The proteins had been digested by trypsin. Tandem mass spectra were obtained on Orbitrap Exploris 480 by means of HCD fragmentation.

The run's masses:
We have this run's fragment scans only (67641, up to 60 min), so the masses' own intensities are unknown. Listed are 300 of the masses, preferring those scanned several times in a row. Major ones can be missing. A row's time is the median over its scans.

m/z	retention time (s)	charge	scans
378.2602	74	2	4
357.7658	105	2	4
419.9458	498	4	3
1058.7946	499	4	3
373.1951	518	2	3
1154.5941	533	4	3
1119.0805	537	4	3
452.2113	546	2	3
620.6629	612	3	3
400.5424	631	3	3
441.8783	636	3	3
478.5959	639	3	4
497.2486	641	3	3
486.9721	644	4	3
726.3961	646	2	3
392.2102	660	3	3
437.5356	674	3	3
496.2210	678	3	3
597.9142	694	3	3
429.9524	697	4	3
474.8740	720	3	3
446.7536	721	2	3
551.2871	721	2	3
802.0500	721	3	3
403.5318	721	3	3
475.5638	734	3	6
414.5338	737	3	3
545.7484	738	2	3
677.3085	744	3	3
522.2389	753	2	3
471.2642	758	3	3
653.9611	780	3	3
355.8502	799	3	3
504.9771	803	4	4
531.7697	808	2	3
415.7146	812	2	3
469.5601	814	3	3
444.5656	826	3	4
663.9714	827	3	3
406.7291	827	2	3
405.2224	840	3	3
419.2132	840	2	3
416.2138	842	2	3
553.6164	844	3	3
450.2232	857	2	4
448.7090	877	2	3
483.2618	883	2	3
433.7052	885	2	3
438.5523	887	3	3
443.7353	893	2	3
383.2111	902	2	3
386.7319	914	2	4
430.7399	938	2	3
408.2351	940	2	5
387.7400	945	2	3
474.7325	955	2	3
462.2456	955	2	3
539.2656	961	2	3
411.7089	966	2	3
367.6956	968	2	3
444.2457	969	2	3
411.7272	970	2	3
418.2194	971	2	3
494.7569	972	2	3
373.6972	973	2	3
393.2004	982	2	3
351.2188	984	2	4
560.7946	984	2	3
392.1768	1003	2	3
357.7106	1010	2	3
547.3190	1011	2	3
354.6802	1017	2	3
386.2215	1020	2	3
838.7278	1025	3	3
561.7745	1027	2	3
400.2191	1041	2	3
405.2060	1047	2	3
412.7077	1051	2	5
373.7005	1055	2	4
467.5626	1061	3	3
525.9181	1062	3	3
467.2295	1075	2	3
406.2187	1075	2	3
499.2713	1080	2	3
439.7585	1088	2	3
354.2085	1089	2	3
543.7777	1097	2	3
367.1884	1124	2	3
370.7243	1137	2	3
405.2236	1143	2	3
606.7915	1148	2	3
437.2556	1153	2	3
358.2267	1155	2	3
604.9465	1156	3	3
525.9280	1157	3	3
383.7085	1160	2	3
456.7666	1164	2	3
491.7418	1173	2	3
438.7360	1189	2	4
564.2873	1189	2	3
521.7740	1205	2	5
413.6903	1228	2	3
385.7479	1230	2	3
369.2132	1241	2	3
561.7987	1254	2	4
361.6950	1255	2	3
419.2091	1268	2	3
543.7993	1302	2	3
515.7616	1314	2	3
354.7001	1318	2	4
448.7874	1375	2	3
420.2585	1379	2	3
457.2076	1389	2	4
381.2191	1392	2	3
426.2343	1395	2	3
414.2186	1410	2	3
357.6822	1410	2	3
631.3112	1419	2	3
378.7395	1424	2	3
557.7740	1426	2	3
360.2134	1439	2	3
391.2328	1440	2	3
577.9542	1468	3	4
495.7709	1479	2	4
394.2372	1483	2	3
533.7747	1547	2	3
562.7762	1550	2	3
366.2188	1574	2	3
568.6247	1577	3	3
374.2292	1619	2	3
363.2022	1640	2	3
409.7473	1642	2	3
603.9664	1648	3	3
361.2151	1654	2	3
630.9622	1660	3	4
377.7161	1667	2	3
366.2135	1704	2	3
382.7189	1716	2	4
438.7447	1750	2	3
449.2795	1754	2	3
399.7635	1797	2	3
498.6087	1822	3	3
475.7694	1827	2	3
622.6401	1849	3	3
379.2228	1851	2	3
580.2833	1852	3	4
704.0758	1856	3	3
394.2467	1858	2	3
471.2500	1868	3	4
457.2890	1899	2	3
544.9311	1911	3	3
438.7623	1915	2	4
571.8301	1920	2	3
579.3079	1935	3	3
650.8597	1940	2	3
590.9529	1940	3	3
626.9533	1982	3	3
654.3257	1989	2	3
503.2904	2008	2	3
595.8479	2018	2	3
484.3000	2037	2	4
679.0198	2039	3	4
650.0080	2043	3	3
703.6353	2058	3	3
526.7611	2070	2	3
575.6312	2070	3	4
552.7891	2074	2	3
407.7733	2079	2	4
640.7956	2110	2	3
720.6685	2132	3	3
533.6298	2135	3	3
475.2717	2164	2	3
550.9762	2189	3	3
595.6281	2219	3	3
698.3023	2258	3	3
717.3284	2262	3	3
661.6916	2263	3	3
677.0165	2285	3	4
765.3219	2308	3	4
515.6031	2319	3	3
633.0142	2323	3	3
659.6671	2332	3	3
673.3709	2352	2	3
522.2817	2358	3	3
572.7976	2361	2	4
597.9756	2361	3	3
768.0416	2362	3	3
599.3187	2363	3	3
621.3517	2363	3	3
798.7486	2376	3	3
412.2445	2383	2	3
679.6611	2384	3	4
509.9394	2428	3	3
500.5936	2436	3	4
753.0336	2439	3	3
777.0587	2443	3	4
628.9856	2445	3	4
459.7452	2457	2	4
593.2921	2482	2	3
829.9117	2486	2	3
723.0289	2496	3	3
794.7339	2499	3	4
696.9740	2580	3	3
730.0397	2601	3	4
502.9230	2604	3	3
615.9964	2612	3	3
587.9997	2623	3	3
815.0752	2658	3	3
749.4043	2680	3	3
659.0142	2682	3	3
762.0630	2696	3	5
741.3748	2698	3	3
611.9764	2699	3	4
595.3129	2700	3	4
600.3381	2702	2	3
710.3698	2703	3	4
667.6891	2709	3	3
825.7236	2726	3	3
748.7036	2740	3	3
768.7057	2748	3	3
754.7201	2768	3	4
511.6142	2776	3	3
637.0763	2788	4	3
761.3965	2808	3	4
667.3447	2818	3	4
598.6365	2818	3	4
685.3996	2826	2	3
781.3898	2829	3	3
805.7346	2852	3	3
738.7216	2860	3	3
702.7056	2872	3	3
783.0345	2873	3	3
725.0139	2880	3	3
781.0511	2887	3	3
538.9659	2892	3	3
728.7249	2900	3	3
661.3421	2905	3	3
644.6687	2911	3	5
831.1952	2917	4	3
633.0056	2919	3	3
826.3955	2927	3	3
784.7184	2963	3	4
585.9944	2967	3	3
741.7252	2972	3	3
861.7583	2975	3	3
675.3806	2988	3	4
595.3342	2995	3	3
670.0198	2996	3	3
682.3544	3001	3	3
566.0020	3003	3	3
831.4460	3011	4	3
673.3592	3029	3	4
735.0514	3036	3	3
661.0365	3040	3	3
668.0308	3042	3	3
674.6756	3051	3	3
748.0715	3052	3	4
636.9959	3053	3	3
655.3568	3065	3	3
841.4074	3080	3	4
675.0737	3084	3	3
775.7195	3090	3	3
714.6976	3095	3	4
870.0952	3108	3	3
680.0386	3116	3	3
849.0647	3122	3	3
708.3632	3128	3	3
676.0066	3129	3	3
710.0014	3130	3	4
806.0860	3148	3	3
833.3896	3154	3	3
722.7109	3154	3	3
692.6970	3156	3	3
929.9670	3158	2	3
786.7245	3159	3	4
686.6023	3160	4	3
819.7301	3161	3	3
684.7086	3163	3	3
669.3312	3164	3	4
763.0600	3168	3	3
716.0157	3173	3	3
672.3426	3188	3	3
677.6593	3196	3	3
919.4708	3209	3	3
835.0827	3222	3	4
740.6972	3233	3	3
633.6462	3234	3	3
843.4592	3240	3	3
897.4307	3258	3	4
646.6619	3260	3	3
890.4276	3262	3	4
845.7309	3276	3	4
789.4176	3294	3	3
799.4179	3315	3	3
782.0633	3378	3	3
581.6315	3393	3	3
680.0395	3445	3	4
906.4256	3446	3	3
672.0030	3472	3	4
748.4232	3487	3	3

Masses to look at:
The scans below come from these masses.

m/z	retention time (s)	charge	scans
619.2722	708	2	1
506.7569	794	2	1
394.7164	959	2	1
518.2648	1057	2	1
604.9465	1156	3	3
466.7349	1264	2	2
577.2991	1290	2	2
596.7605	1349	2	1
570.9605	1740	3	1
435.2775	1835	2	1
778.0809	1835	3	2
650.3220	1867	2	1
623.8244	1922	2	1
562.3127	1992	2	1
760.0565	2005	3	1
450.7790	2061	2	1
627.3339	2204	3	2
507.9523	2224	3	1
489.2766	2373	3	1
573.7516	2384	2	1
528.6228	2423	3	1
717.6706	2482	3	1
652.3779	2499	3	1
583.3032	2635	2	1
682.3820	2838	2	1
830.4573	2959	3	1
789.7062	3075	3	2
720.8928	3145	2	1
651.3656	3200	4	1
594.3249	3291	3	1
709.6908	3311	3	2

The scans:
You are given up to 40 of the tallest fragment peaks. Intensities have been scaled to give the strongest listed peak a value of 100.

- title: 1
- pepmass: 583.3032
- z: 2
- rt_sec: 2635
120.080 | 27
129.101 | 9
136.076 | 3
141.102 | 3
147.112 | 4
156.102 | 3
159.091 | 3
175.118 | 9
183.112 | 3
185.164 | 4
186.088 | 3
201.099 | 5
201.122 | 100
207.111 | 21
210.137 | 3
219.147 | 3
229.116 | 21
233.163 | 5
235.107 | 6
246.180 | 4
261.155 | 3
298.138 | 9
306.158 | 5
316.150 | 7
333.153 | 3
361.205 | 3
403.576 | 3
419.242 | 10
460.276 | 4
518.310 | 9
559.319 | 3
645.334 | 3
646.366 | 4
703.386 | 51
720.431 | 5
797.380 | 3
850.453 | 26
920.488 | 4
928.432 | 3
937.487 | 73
Possible peptides:
#1 DISFGQVLMR, 99%
Peaks accounted for: y1+ +R (175.118) | y2+ +M (306.158) | y3+ +L (419.242) | y4+ +V (518.310) | y5+ +Q (646.366) | y6+ +G (703.386) | y7+ +F (850.453) | y8+ +S (937.487) | b2+ +DI (229.116) | b3+ +S (316.150) | b3-H2O+ (298.138) | a2+ (201.122) | GQ internal (186.088) | SF-CO internal (207.111) | SF internal (235.107) | FGQ internal (333.153) | F immonium (120.080)

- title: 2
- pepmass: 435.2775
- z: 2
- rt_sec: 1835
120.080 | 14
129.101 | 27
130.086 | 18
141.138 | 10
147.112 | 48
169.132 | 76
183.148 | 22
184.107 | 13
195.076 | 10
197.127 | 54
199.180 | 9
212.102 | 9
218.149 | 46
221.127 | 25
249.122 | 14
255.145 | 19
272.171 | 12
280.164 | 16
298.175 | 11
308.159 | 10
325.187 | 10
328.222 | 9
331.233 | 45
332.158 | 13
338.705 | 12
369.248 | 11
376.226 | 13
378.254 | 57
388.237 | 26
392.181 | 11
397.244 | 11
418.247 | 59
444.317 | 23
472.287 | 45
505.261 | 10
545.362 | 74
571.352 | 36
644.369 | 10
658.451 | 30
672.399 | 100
Possible peptides:
#1 NPLTIIAK, 99%
Peaks accounted for: y1+ +K (147.112) | y2+ +A (218.149) | y3+ +I (331.233) | y4+ +I (444.317) | y5+ +T (545.362) | y6+ +L (658.451) | y7++ +P (378.254) | b2+ +NP (212.102) | b3+ +L (325.187) | y1-H2O+ (129.101) | y1-NH3+ (130.086) | y7-H2O++ (369.248) | b2-NH3+ (195.076) | b3-NH3+ (308.159) | a2+ (184.107) | LTI internal (328.222)

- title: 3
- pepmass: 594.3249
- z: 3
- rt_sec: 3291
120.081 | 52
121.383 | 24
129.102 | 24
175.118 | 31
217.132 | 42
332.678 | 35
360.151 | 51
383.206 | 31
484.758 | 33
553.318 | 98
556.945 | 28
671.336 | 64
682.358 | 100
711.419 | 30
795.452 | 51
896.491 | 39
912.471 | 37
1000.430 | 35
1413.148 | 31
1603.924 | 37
Possible peptides:
#1 PFDPTLLTTLEGLAHR, 90%
Peaks accounted for: y1+ +R (175.118) | y3+ +AH (383.206) | y5+ +GL (553.318) | y6+ +E (682.358) | y7+ +L (795.452) | y8+ +T (896.491) | b3+ +PFD (360.151) | b6+ +PTL (671.336) | y6-H2O++ (332.678) | a2+ (217.132) | F immonium (120.081)

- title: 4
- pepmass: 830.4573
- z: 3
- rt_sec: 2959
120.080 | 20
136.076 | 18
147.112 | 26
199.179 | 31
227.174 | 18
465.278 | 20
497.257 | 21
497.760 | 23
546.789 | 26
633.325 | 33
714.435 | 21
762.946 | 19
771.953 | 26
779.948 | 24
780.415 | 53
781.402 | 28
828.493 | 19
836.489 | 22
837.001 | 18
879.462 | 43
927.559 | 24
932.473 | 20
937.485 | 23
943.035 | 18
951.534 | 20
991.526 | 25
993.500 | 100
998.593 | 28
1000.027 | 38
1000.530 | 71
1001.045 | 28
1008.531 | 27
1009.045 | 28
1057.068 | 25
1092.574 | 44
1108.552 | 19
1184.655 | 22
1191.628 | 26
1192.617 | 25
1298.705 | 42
Possible peptides:
#1 RVVYDFVNVVNGEANLQQALIK, 90%
Peaks accounted for: y1+ +K (147.112) | y8+ (927.559) | y9+ +A (998.593) | y11+ +GE (1184.655) | y12+ +N (1298.705) | b5+ (633.325) | b7+ +FV (879.462) | b8+ +N (993.500) | b8++ (497.257) | b9+ +V (1092.574) | b9++ (546.789) | b10+ +V (1191.628) | b2-NH3++ (120.080) | LI-CO internal (199.179) | LI internal (227.174) | Y immonium (136.076) | b8++ isotope (497.760)

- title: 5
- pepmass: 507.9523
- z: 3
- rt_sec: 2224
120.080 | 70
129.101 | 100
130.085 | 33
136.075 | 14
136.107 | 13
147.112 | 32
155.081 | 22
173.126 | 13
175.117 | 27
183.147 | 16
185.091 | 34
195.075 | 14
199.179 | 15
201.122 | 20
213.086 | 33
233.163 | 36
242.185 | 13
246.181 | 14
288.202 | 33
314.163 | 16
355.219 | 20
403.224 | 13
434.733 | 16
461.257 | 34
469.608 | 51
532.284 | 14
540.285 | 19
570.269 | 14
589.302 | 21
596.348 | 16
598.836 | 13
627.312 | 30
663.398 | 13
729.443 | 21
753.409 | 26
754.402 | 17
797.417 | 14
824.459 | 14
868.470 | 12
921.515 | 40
Possible peptides:
#1 DPLKFPDLNHVVK, 99%
Peaks accounted for: y1+ +K (147.112) | y2+ +V (246.181) | y3++ +V (173.126) | y5+ +NH (596.348) | y6++ +L (355.219) | y7+ +D (824.459) | y8+ +P (921.515) | y8++ (461.257) | y10++ +KF (598.836) | y12+++ +PL (469.608) | b2+ +DP (213.086) | b10++ (589.302) | y1-H2O+ (129.101) | y1-NH3+ (130.085) | b2-H2O+ (195.075) | a2+ (185.091) | LK internal (242.185) | F immonium (120.080)

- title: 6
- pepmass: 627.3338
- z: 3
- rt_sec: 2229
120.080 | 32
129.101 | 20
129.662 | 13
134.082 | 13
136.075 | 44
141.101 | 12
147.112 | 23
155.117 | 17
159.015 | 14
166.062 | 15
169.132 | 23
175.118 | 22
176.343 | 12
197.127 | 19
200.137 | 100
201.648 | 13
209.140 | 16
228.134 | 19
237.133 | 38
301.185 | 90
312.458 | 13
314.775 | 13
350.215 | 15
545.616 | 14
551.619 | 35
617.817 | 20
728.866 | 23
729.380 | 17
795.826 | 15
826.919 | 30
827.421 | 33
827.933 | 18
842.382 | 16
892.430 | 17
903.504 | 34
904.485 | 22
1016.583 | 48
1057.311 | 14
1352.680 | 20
Possible peptides: no confident match

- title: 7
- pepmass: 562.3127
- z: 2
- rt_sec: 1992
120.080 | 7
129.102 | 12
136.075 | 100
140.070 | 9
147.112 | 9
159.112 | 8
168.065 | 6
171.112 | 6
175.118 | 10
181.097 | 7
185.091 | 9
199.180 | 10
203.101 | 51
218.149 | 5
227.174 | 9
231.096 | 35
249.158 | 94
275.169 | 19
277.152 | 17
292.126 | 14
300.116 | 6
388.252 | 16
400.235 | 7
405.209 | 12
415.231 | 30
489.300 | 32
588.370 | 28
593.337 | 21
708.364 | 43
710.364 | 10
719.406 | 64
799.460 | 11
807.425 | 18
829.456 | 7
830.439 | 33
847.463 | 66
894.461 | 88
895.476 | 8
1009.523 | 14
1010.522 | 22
Possible peptides:
#1 LYQMVTLGAK, 99%
Peaks accounted for: y1+ +K (147.112) | y2+ +A (218.149) | y3+ +G (275.169) | y4+ +L (388.252) | y5+ +T (489.300) | y6+ +V (588.370) | y7+ +M (719.406) | y8+ +Q (847.463) | y9+ +Y (1010.522) | b2+ +LY (277.152) | b3+ +Q (405.209) | y1-H2O+ (129.102) | y8-H2O+ (829.456) | y8-NH3+ (830.439) | y8-H2O++ (415.231) | a2+ (249.158) | LG internal (171.112) | YQ internal (292.126) | Y immonium (136.075)

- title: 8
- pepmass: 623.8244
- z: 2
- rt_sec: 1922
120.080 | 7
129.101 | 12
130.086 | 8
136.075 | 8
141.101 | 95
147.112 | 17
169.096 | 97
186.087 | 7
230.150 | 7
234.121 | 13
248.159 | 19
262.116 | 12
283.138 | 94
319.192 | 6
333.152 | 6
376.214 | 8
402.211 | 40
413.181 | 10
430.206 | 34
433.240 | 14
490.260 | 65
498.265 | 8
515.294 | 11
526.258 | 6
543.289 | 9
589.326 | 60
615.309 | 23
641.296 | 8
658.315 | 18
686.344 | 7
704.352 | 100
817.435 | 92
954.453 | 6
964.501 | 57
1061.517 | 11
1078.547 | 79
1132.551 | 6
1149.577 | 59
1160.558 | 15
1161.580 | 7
Possible peptides:
#1 PANFLDVGGGATK, 99%
Peaks accounted for: y1+ +K (147.112) | y2+ +T (248.159) | y3+ +A (319.192) | y4+ +G (376.214) | y5+ +G (433.240) | y6+ +G (490.260) | y7+ +V (589.326) | y8+ +D (704.352) | y9+ +L (817.435) | y10+ +F (964.501) | y11+ +N (1078.547) | y12+ +A (1149.577) | b2+ +PA (169.096) | b3+ +N (283.138) | b4+ +F (430.206) | b5+ +L (543.289) | b6+ +D (658.315) | y1-H2O+ (129.101) | y1-NH3+ (130.086) | y2-H2O+ (230.150) | y8-H2O+ (686.344) | y11-NH3+ (1061.517) | y12-NH3+ (1132.551) | b4-NH3+ (413.181) | b5-NH3+ (526.258) | a2+ (141.101) | a4+ (402.211) | a5+ (515.294) | precursor-NH3++ (615.309) | AN internal (186.087) | NF-CO internal (234.121) | NF internal (262.116) | ANF internal (333.152) | F immonium (120.080)

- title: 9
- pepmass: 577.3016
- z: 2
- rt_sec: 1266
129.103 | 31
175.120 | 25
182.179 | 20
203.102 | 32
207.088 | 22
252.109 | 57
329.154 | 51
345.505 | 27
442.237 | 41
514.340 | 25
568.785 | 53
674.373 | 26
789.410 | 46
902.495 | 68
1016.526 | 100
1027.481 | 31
Possible peptides:
#1 HNLDSLAVER, 99%
Peaks accounted for: y1+ +R (175.120) | y6+ (674.373) | y7+ +D (789.410) | y8+ +L (902.495) | y9+ +N (1016.526) | b2+ +HN (252.109) | precursor-NH3++ (568.785)

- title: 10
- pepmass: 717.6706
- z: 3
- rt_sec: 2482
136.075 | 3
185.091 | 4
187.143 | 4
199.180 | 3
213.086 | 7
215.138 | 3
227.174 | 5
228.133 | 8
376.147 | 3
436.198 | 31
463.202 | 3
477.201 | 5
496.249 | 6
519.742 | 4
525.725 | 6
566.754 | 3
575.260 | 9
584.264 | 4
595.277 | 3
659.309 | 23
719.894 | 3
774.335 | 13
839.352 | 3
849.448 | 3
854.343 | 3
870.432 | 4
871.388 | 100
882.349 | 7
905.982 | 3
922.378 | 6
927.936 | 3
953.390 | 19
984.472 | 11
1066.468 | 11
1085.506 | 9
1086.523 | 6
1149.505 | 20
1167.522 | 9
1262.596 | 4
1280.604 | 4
Possible peptides:
#1 VQTEHN(deam)GDALTLPDYFSSR, 95%
Peaks accounted for: y4+ (496.249) | y5+ +Y (659.309) | y6+ +D (774.335) | y7+ +P (871.388) | y7++ (436.198) | y8+ +L (984.472) | b2+ +VQ (228.133) | b5+ +TEH (595.277) | b8+ +N(deam)GD (882.349) | b9+ +A (953.390) | b9++ (477.201) | b10+ +L (1066.468) | b11+ +T (1167.522) | b11++ (584.264) | b12+ +L (1280.604) | b11-H2O+ (1149.505) | b11-H2O++ (575.260) | b12-H2O+ (1262.596) | PD-CO internal (185.091) | LT-CO internal (187.143) | PD internal (213.086) | LT internal (215.138) | PDY internal (376.147) | Y immonium (136.075)

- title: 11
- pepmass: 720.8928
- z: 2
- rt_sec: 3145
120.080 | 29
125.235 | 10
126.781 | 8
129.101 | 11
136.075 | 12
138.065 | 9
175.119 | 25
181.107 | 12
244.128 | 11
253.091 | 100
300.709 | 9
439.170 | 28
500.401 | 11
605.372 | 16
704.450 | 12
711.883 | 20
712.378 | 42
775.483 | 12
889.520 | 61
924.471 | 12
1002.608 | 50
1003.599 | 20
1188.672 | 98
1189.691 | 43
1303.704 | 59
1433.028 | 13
Possible peptides:
#1 HDWLNAVLFAVR, 99%
Peaks accounted for: y1+ +R (175.119) | y5+ (605.372) | y6+ +V (704.450) | y7+ +A (775.483) | y8+ +N (889.520) | y9+ +L (1002.608) | y10+ +W (1188.672) | y11+ +D (1303.704) | b2+ +HD (253.091) | b3+ +W (439.170) | precursor-H2O++ (711.883) | precursor-NH3++ (712.378) | F immonium (120.080)

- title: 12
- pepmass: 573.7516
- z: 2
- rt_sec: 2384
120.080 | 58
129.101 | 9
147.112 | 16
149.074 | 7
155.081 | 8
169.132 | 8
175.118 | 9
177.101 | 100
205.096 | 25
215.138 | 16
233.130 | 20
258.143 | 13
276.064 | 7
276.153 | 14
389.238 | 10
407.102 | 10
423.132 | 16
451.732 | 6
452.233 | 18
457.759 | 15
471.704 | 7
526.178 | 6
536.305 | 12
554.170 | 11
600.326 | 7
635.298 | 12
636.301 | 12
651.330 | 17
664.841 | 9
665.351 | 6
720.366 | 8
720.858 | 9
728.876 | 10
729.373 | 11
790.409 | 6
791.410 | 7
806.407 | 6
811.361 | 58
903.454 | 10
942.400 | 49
Possible peptides:
#1 GFMC(cam)DFIEK, 99%
Peaks accounted for: y1+ +K (147.112) | y2+ +E (276.153) | y3+ +I (389.238) | y4+ +F (536.305) | y5+ +D (651.330) | y6+ +C(cam) (811.361) | y7+ +M (942.400) | y7++ (471.704) | b2+ +GF (205.096) | y1-H2O+ (129.101) | y2-H2O+ (258.143) | a2+ (177.101) | C(cam)D internal (276.064) | MC(cam)D internal (407.102) | C(cam)DF internal (423.132) | FMC(cam)D internal (554.170) | F immonium (120.080)

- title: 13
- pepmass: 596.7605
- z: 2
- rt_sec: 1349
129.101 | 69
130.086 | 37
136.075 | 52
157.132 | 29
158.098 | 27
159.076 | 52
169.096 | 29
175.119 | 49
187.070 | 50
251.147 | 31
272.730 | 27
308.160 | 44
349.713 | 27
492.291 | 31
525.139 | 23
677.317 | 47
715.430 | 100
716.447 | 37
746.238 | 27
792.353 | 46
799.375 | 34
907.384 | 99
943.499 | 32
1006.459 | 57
Possible peptides:
#1 GEVDDEMIER, 99%
Peaks accounted for: y1+ +R (175.119) | y5+ (677.317) | y6+ +D (792.353) | y7+ +D (907.384) | y8+ +V (1006.459) | b2+ +GE (187.070) | a2+ (159.076)

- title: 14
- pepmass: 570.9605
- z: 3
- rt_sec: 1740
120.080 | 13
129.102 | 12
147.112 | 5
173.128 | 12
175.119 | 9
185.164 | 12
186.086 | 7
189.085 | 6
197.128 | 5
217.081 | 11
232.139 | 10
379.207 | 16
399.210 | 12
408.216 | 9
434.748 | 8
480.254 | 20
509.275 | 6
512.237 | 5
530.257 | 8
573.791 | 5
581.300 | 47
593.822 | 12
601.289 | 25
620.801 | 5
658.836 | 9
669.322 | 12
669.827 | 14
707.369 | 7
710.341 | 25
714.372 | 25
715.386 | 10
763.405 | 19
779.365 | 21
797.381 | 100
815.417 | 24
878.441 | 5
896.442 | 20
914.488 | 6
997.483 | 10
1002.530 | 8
Possible peptides:
#1 KDAQSALTVSETTFGR, 99%
Peaks accounted for: y1+ +R (175.119) | y2+ +G (232.139) | y3+ +F (379.207) | y4+ +T (480.254) | y5+ +T (581.300) | y6+ +E (710.341) | y7+ +S (797.381) | y8+ +V (896.442) | y9+ +T (997.483) | b5+ (530.257) | b6+ +A (601.289) | b7+ +L (714.372) | b8+ +T (815.417) | b8++ (408.216) | b9+ +V (914.488) | y7-H2O+ (779.365) | y8-H2O+ (878.441) | b5-H2O+ (512.237) | b8-H2O++ (399.210) | SE-CO internal (189.085) | SE internal (217.081) | F immonium (120.080)

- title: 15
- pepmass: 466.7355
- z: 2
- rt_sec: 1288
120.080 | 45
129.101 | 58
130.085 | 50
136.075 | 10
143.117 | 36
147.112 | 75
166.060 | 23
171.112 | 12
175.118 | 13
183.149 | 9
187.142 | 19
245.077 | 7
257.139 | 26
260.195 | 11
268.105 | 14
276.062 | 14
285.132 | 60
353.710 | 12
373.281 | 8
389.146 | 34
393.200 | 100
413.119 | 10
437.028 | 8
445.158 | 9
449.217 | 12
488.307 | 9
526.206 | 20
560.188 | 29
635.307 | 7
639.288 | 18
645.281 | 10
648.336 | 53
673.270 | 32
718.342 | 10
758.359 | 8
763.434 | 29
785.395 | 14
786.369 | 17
Possible peptides:
#1 FHC(cam)DLIK, 99%
Peaks accounted for: y1+ +K (147.112) | y2+ +I (260.195) | y3+ +L (373.281) | y4+ +D (488.307) | y5+ +C(cam) (648.336) | y6+ +H (785.395) | y6++ (393.200) | b2+ +FH (285.132) | b3+ +C(cam) (445.158) | b4+ +D (560.188) | b5+ +L (673.270) | b6+ +I (786.369) | y1-H2O+ (129.101) | y1-NH3+ (130.085) | a2+ (257.139) | a5+ (645.281) | a6+ (758.359) | C(cam)D internal (276.062) | C(cam)DL internal (389.146) | HC(cam)D internal (413.119) | HC(cam)DL internal (526.206) | F immonium (120.080)

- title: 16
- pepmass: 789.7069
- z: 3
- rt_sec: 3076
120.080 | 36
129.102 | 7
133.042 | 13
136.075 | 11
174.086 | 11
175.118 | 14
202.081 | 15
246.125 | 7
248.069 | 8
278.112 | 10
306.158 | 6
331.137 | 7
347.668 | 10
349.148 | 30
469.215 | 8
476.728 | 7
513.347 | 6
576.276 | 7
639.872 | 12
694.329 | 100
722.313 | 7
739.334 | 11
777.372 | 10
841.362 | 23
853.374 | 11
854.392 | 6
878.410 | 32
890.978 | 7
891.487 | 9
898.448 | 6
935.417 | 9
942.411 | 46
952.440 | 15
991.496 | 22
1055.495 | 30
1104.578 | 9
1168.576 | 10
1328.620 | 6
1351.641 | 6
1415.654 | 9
Possible peptides:
#1 NSFLNYNVSC(cam)ILTM(ox)PQYMR, 90%
Peaks accounted for: y1+ +R (175.118) | y2+ +M (306.158) | y3+ +Y (469.215) | y5+ +PQ (694.329) | y5++ (347.668) | y6+ +M(ox) (841.362) | y7+ +T (942.411) | y8+ +L (1055.495) | y9+ +I (1168.576) | y10+ +C(cam) (1328.620) | y11+ +S (1415.654) | b2+ +NS (202.081) | b3+ +F (349.148) | b5+ +LN (576.276) | b6+ +Y (739.334) | b7+ +N (853.374) | b8+ +V (952.440) | y7-CH4SO+ (878.410) | y8-CH4SO+ (991.496) | y9-CH4SO+ (1104.578) | y11-CH4SO+ (1351.641) | b3-H2O+ (331.137) | b6-NH3+ (722.313) | b8-NH3+ (935.417) | a2+ (174.086) | SC(cam) internal (248.069) | NY internal (278.112) | F immonium (120.080) | C(cam) immonium (133.042) | Y immonium (136.075)

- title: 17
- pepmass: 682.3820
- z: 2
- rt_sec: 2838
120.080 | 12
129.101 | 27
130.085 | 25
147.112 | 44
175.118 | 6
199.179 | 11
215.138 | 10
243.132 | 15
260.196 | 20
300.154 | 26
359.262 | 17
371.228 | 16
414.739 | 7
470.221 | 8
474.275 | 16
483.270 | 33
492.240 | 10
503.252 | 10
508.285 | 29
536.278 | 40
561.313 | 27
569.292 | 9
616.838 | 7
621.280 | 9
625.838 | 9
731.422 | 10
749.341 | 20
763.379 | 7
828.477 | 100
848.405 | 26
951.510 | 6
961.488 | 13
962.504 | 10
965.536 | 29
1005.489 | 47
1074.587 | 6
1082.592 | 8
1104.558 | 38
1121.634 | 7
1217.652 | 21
Possible peptides:
#1 LEGVHPSAVDVLK, 99%
Peaks accounted for: y1+ +K (147.112) | y2+ +L (260.196) | y3+ +V (359.262) | y7+ (731.422) | y8+ +P (828.477) | y8++ (414.739) | y9+ +H (965.536) | y9++ (483.270) | y11+ +GV (1121.634) | y11++ (561.313) | y12++ +E (625.838) | b2+ +LE (243.132) | b3+ +G (300.154) | b5+ +VH (536.278) | b10+ (1005.489) | b10++ (503.252) | b11+ +V (1104.558) | b12+ +L (1217.652) | y1-H2O+ (129.101) | y1-NH3+ (130.085) | y12-H2O++ (616.838) | a2+ (215.138) | a5+ (508.285) | PSAVD internal (470.221) | PSAVDV internal (569.292)

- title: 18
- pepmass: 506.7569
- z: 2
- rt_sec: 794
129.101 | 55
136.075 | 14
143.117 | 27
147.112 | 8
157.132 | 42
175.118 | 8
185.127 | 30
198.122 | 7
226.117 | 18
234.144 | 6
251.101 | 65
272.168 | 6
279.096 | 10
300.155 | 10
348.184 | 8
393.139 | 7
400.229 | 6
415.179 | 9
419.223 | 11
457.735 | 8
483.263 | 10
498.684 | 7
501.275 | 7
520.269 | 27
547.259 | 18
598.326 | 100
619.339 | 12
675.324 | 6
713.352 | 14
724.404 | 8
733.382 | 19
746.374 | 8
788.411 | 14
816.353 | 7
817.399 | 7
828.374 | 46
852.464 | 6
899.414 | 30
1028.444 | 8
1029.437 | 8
Possible peptides:
#1 LADDPTQPR, 99%
Peaks accounted for: y1+ +R (175.118) | y2+ +P (272.168) | y3+ +Q (400.229) | y4+ +T (501.275) | y5+ +P (598.326) | y6+ +D (713.352) | y7+ +D (828.374) | y8+ +A (899.414) | b2+ +LA (185.127) | b3+ +D (300.155) | b4+ +D (415.179) | y4-H2O+ (483.263) | a2+ (157.132) | QP-CO internal (198.122) | QP internal (226.117)

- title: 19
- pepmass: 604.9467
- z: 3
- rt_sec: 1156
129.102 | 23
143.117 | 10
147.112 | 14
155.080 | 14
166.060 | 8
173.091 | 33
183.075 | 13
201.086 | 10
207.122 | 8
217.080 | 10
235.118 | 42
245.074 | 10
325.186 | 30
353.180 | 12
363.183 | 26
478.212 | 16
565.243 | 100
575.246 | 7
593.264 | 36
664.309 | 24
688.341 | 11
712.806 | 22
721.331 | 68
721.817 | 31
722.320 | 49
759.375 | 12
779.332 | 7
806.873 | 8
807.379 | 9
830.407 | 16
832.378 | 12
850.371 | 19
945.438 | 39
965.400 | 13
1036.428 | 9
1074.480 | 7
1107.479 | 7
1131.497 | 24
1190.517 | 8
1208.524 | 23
Possible peptides:
#1 EAGLPHTAADEGVSDSEK, 99%
Peaks accounted for: y1+ +K (147.112) | y3+ +SE (363.183) | y4+ +D (478.212) | y5+ +S (565.243) | y6+ +V (664.309) | y7+ +G (721.331) | y8+ +E (850.371) | y9+ +D (965.400) | y10+ +A (1036.428) | y11+ +A (1107.479) | y12+ +T (1208.524) | y14++ +PH (721.817) | y16++ +GL (806.873) | b2+ +EA (201.086) | y1-H2O+ (129.102) | y12-H2O+ (1190.517) | y14-H2O++ (712.806) | b2-H2O+ (183.075) | b4-H2O+ (353.180) | b7-H2O+ (688.341) | b8-H2O+ (759.375) | b9-H2O+ (830.407) | b10-H2O+ (945.438) | b11-H2O+ (1074.480) | b12-H2O+ (1131.497) | a2+ (173.091) | PH-CO internal (207.122) | SE internal (217.080) | PH internal (235.118) | DE internal (245.074) | PHTAAD internal (593.264) | y14++ isotope (722.320) | y16++ isotope (807.379)

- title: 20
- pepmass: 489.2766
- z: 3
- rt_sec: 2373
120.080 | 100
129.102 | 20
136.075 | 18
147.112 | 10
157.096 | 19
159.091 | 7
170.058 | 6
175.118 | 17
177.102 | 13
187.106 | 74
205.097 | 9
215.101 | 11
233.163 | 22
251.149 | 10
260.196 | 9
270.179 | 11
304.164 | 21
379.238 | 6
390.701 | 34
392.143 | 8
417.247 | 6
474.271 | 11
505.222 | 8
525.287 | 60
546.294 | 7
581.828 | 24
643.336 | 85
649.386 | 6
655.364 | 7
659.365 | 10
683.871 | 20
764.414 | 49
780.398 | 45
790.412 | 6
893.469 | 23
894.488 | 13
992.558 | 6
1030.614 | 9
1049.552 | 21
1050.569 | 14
Possible peptides: not identified

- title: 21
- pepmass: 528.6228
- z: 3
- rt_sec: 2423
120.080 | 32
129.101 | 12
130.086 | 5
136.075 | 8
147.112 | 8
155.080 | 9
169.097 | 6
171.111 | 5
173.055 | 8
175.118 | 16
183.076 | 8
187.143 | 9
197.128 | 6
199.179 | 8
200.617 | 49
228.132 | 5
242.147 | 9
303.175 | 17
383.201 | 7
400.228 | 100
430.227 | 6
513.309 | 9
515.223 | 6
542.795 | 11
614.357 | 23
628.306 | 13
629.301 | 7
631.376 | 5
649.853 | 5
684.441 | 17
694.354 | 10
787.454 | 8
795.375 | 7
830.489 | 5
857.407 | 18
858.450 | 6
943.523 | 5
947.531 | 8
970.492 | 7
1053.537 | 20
Possible peptides:
#1 DGLTIHGYLTLPAGR, 99%
Peaks accounted for: y1+ +R (175.118) | y3+ +AG (303.175) | y4+ +P (400.228) | y4++ (200.617) | y5+ +L (513.309) | y6+ +T (614.357) | y9+ +GYL (947.531) | y10++ +H (542.795) | y12++ +TI (649.853) | b2+ +DG (173.055) | b7+ (694.354) | b8+ +Y (857.407) | b9+ +L (970.492) | y4-NH3+ (383.201) | b10-H2O+ (1053.537) | PA internal (169.097) | GL internal (171.111) | Y immonium (136.075)

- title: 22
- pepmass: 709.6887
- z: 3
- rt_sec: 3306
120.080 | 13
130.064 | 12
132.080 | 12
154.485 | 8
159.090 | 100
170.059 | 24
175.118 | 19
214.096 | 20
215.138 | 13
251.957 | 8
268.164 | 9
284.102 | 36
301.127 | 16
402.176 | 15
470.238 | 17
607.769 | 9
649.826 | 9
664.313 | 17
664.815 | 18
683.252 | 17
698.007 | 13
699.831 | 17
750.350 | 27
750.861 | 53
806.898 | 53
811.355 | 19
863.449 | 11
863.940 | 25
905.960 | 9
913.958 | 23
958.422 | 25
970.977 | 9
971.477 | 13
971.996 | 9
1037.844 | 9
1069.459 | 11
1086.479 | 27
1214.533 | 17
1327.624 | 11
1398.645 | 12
Possible peptides:
#1 WNTLLTALQQFKDDYDR, 99%
Peaks accounted for: y1+ +R (175.118) | y5+ (683.252) | y6+ +K (811.355) | y7+ +F (958.422) | y8+ +Q (1086.479) | y9+ +Q (1214.533) | y9++ (607.769) | y10+ +L (1327.624) | y10++ (664.313) | y11+ +A (1398.645) | y11++ (699.831) | y12++ +T (750.350) | y13++ +L (806.898) | y14++ +L (863.449) | y15++ +T (913.958) | y16++ +N (970.977) | b2+ +WN (301.127) | b3+ +T (402.176) | y8-NH3+ (1069.459) | b2-NH3+ (284.102) | TL internal (215.138) | F immonium (120.080) | W immonium (159.090) | y10++ isotope (664.815) | y16++ isotope (971.477)

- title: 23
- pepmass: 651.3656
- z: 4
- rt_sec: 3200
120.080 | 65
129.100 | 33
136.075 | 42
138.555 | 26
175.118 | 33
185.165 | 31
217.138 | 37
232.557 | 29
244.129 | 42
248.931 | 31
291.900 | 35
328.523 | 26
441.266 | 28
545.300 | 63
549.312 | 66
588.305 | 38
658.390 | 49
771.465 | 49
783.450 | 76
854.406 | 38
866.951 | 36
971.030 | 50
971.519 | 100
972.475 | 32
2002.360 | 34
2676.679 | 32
Possible peptides:
#1 GHAAVLLPYDPVRDEVVLIEQLR, 90%
Peaks accounted for: y1+ +R (175.118) | y4+ +EQL (545.300) | y5+ +I (658.390) | y6+ +L (771.465) | y13++ (783.450) | y16++ +PYD (971.030) | b6+ (549.312) | b16++ (866.951) | EVVL internal (441.266) | Y immonium (136.075)

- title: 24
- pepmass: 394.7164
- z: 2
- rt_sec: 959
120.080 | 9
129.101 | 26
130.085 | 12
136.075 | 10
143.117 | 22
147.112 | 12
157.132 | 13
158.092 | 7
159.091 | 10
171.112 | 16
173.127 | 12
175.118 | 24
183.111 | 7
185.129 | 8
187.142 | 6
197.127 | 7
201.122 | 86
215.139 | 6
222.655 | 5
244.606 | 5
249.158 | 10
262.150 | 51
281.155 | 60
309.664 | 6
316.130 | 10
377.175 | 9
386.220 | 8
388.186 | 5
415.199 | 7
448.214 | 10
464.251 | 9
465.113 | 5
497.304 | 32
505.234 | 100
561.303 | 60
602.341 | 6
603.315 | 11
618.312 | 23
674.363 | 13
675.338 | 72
Possible peptides:
#1 LGIGADSR, 99%
Peaks accounted for: y1+ +R (175.118) | y2+ +S (262.150) | y3+ +D (377.175) | y4+ +A (448.214) | y5+ +G (505.234) | y6+ +I (618.312) | y6++ (309.664) | y7+ +G (675.338) | b2+ +LG (171.112) | y1-NH3+ (158.092) | y5-NH3++ (244.606) | a2+ (143.117)

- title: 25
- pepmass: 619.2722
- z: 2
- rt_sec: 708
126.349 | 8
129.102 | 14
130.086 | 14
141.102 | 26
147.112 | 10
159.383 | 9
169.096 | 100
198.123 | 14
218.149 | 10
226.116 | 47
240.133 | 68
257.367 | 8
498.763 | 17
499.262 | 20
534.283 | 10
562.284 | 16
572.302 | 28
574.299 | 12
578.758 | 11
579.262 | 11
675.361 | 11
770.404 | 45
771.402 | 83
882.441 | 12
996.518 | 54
Possible peptides: unassigned

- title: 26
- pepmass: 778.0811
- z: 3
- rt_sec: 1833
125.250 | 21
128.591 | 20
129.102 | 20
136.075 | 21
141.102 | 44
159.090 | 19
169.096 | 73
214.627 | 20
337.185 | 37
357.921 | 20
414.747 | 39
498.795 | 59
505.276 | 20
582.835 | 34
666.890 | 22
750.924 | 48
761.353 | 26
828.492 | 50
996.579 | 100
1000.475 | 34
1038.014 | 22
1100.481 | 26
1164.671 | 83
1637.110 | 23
Possible peptides:
#1 FGQDDVVAPAPAPAPAPVVETKR, 90%
Peaks accounted for: y7+ (828.492) | y7++ (414.747) | y9+ +PA (996.579) | y9++ (498.795) | y11+ +PA (1164.671) | y11++ (582.835) | y13++ +PA (666.890) | y15++ +PA (750.924) | b7+ (761.353) | b10+ +APA (1000.475) | AP-CO internal (141.102) | AP internal (169.096) | APAP internal (337.185) | PAPAPA internal (505.276)

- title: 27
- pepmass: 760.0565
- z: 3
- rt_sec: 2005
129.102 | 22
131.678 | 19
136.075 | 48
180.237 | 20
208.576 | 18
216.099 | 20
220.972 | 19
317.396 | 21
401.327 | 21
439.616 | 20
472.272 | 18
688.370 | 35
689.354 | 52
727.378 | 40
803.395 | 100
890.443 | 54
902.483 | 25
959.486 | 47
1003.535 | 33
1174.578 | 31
Possible peptides:
#1 RAQSVANYLTSQGVN(deam)GANLSAR, 80%
#2 RAQSVANYLTSQGVNGAN(deam)LSAR, 10%
The fragments leave the site open.
Peaks accounted for (top candidate): y7+ (688.370) | y8+ +N(deam) (803.395) | y10+ +GV (959.486) | y12+ +SQ (1174.578) | b7+ (727.378) | b8+ +Y (890.443) | b9+ +L (1003.535) | QS internal (216.099) | Y immonium (136.075)

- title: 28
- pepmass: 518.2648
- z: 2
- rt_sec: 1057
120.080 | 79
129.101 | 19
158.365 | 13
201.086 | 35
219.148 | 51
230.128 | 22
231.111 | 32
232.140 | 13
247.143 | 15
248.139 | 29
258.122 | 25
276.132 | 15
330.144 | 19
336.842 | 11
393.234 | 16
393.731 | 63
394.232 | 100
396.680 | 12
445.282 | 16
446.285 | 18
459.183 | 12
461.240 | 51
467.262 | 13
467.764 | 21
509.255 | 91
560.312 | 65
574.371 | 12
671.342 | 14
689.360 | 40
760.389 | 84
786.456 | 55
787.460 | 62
Possible peptides:
#1 QFAEVTQGR, 99%
Peaks accounted for: y2+ +GR (232.140) | y4+ +TQ (461.240) | y5+ +V (560.312) | y6+ +E (689.360) | y7+ +A (760.389) | b2+ +QF (276.132) | y6-H2O+ (671.342) | b2-H2O+ (258.122) | b3-NH3+ (330.144) | b4-NH3+ (459.183) | a2+ (248.139) | precursor-H2O++ (509.255) | AE internal (201.086) | F immonium (120.080)

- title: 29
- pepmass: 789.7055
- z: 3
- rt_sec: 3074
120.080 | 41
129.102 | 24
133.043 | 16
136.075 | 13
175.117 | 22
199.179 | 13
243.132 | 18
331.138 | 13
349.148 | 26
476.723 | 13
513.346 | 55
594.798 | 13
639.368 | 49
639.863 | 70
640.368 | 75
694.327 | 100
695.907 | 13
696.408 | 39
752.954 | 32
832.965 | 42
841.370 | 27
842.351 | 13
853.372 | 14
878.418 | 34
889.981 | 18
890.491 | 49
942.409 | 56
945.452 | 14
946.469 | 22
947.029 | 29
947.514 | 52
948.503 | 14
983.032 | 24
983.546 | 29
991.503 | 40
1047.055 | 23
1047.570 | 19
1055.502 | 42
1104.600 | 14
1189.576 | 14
Same precursor as scan 16 and at about the same time. The peaks in common include that scan's b3+, b7+, y1+, y5+, y6+, y7+ and y8+.
Possible peptides:
#1 NSFLNYNVSC(cam)ILTM(ox)PQYMR, 90%
Peaks accounted for: y1+ +R (175.117) | y5+ (694.327) | y6+ +M(ox) (841.370) | y7+ +T (942.409) | y8+ +L (1055.502) | b3+ +NSF (349.148) | b7+ (853.372) | b3-H2O+ (331.138) | F immonium (120.080) | C(cam) immonium (133.043) | Y immonium (136.075)

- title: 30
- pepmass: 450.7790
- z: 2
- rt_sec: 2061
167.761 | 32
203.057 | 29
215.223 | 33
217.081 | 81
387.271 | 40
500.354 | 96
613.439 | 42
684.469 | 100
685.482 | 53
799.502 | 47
Possible peptides:
#1 TDALLVIR, 99%
Peaks accounted for: y3+ +VIR (387.271) | y4+ +L (500.354) | y5+ +L (613.439) | y6+ +A (684.469) | y7+ +D (799.502) | b2+ +TD (217.081)

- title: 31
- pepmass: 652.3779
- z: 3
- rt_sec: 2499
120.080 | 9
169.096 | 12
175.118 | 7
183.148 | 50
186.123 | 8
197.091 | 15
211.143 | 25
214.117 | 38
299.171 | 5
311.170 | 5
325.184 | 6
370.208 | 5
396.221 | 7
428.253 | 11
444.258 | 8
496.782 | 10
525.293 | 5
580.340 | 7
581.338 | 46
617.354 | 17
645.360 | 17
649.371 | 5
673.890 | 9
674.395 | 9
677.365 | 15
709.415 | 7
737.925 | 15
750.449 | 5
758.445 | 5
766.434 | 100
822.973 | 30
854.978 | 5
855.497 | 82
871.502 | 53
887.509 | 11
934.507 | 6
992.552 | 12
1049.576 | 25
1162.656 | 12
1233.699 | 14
Possible peptides:
#1 VNPLGGAIALGHPLGATGAIR, 99%
Peaks accounted for: y1+ +R (175.118) | y7+ (645.360) | y8+ +L (758.445) | y9+ +P (855.497) | y9++ (428.253) | y10+ +H (992.552) | y10++ (496.782) | y11+ +G (1049.576) | y11++ (525.293) | y12+ +L (1162.656) | y13+ +A (1233.699) | y13++ (617.354) | y14++ +I (673.890) | y15++ +A (709.415) | y16++ +G (737.925) | y17++ +G (766.434) | y18++ +L (822.973) | y19++ +P (871.502) | y19+++ (581.338) | b2+ +VN (214.117) | b3+ +P (311.170) | b2-NH3+ (197.091) | a2+ (186.123) | PL-CO internal (183.148) | PL internal (211.143) | LGGA internal (299.171) | NPL internal (325.184) | PLGGA internal (396.221) | y14++ isotope (674.395)

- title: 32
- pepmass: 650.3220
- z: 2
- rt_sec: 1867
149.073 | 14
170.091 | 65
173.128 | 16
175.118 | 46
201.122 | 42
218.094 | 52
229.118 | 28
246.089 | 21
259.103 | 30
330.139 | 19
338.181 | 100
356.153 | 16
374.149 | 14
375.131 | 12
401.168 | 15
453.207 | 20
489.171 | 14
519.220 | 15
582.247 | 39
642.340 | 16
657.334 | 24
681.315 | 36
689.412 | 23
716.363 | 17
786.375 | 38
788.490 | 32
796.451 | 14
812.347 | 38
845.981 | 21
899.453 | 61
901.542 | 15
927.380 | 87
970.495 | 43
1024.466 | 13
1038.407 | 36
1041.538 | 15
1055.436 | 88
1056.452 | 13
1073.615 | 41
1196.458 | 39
Possible peptides:
#1 SGNAALEYVGYR, 99%
Peaks accounted for: y1+ +R (175.118) | y2+ +Y (338.181) | y5+ +YVG (657.334) | y6+ +E (786.375) | y7+ +L (899.453) | y8+ +A (970.495) | y9+ +A (1041.538) | b3+ +SGN (259.103) | b4+ +A (330.139)

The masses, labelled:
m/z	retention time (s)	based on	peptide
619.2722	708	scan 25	unknown
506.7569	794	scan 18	LADDPTQPR
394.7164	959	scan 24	LGIGADSR
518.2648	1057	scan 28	QFAEVTQGR
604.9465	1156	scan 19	EAGLPHTAADEGVSDSEK
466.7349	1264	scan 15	FHC(cam)DLIK
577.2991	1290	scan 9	HNLDSLAVER
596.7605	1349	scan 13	GEVDDEMIER
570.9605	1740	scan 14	KDAQSALTVSETTFGR
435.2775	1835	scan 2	NPLTIIAK
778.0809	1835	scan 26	FGQDDVVAPAPAPAPAPVVETKR
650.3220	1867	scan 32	SGNAALEYVGYR
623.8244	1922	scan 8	PANFLDVGGGATK
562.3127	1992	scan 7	LYQMVTLGAK
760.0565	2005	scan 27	RAQSVANYLTSQGVN(deam)GANLSAR (site uncertain)
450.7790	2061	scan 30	TDALLVIR
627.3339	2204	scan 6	unknown
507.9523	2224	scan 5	DPLKFPDLNHVVK
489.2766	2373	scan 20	unknown
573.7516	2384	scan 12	GFMC(cam)DFIEK
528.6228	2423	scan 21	DGLTIHGYLTLPAGR
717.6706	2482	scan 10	VQTEHN(deam)GDALTLPDYFSSR
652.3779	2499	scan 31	VNPLGGAIALGHPLGATGAIR
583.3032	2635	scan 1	DISFGQVLMR
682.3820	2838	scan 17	LEGVHPSAVDVLK
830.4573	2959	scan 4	RVVYDFVNVVNGEANLQQALIK
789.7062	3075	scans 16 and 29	NSFLNYNVSC(cam)ILTM(ox)PQYMR
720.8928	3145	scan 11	HDWLNAVLFAVR
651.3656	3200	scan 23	GHAAVLLPYDPVRDEVVLIEQLR
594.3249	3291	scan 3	PFDPTLLTTLEGLAHR
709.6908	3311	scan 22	WNTLLTALQQFKDDYDR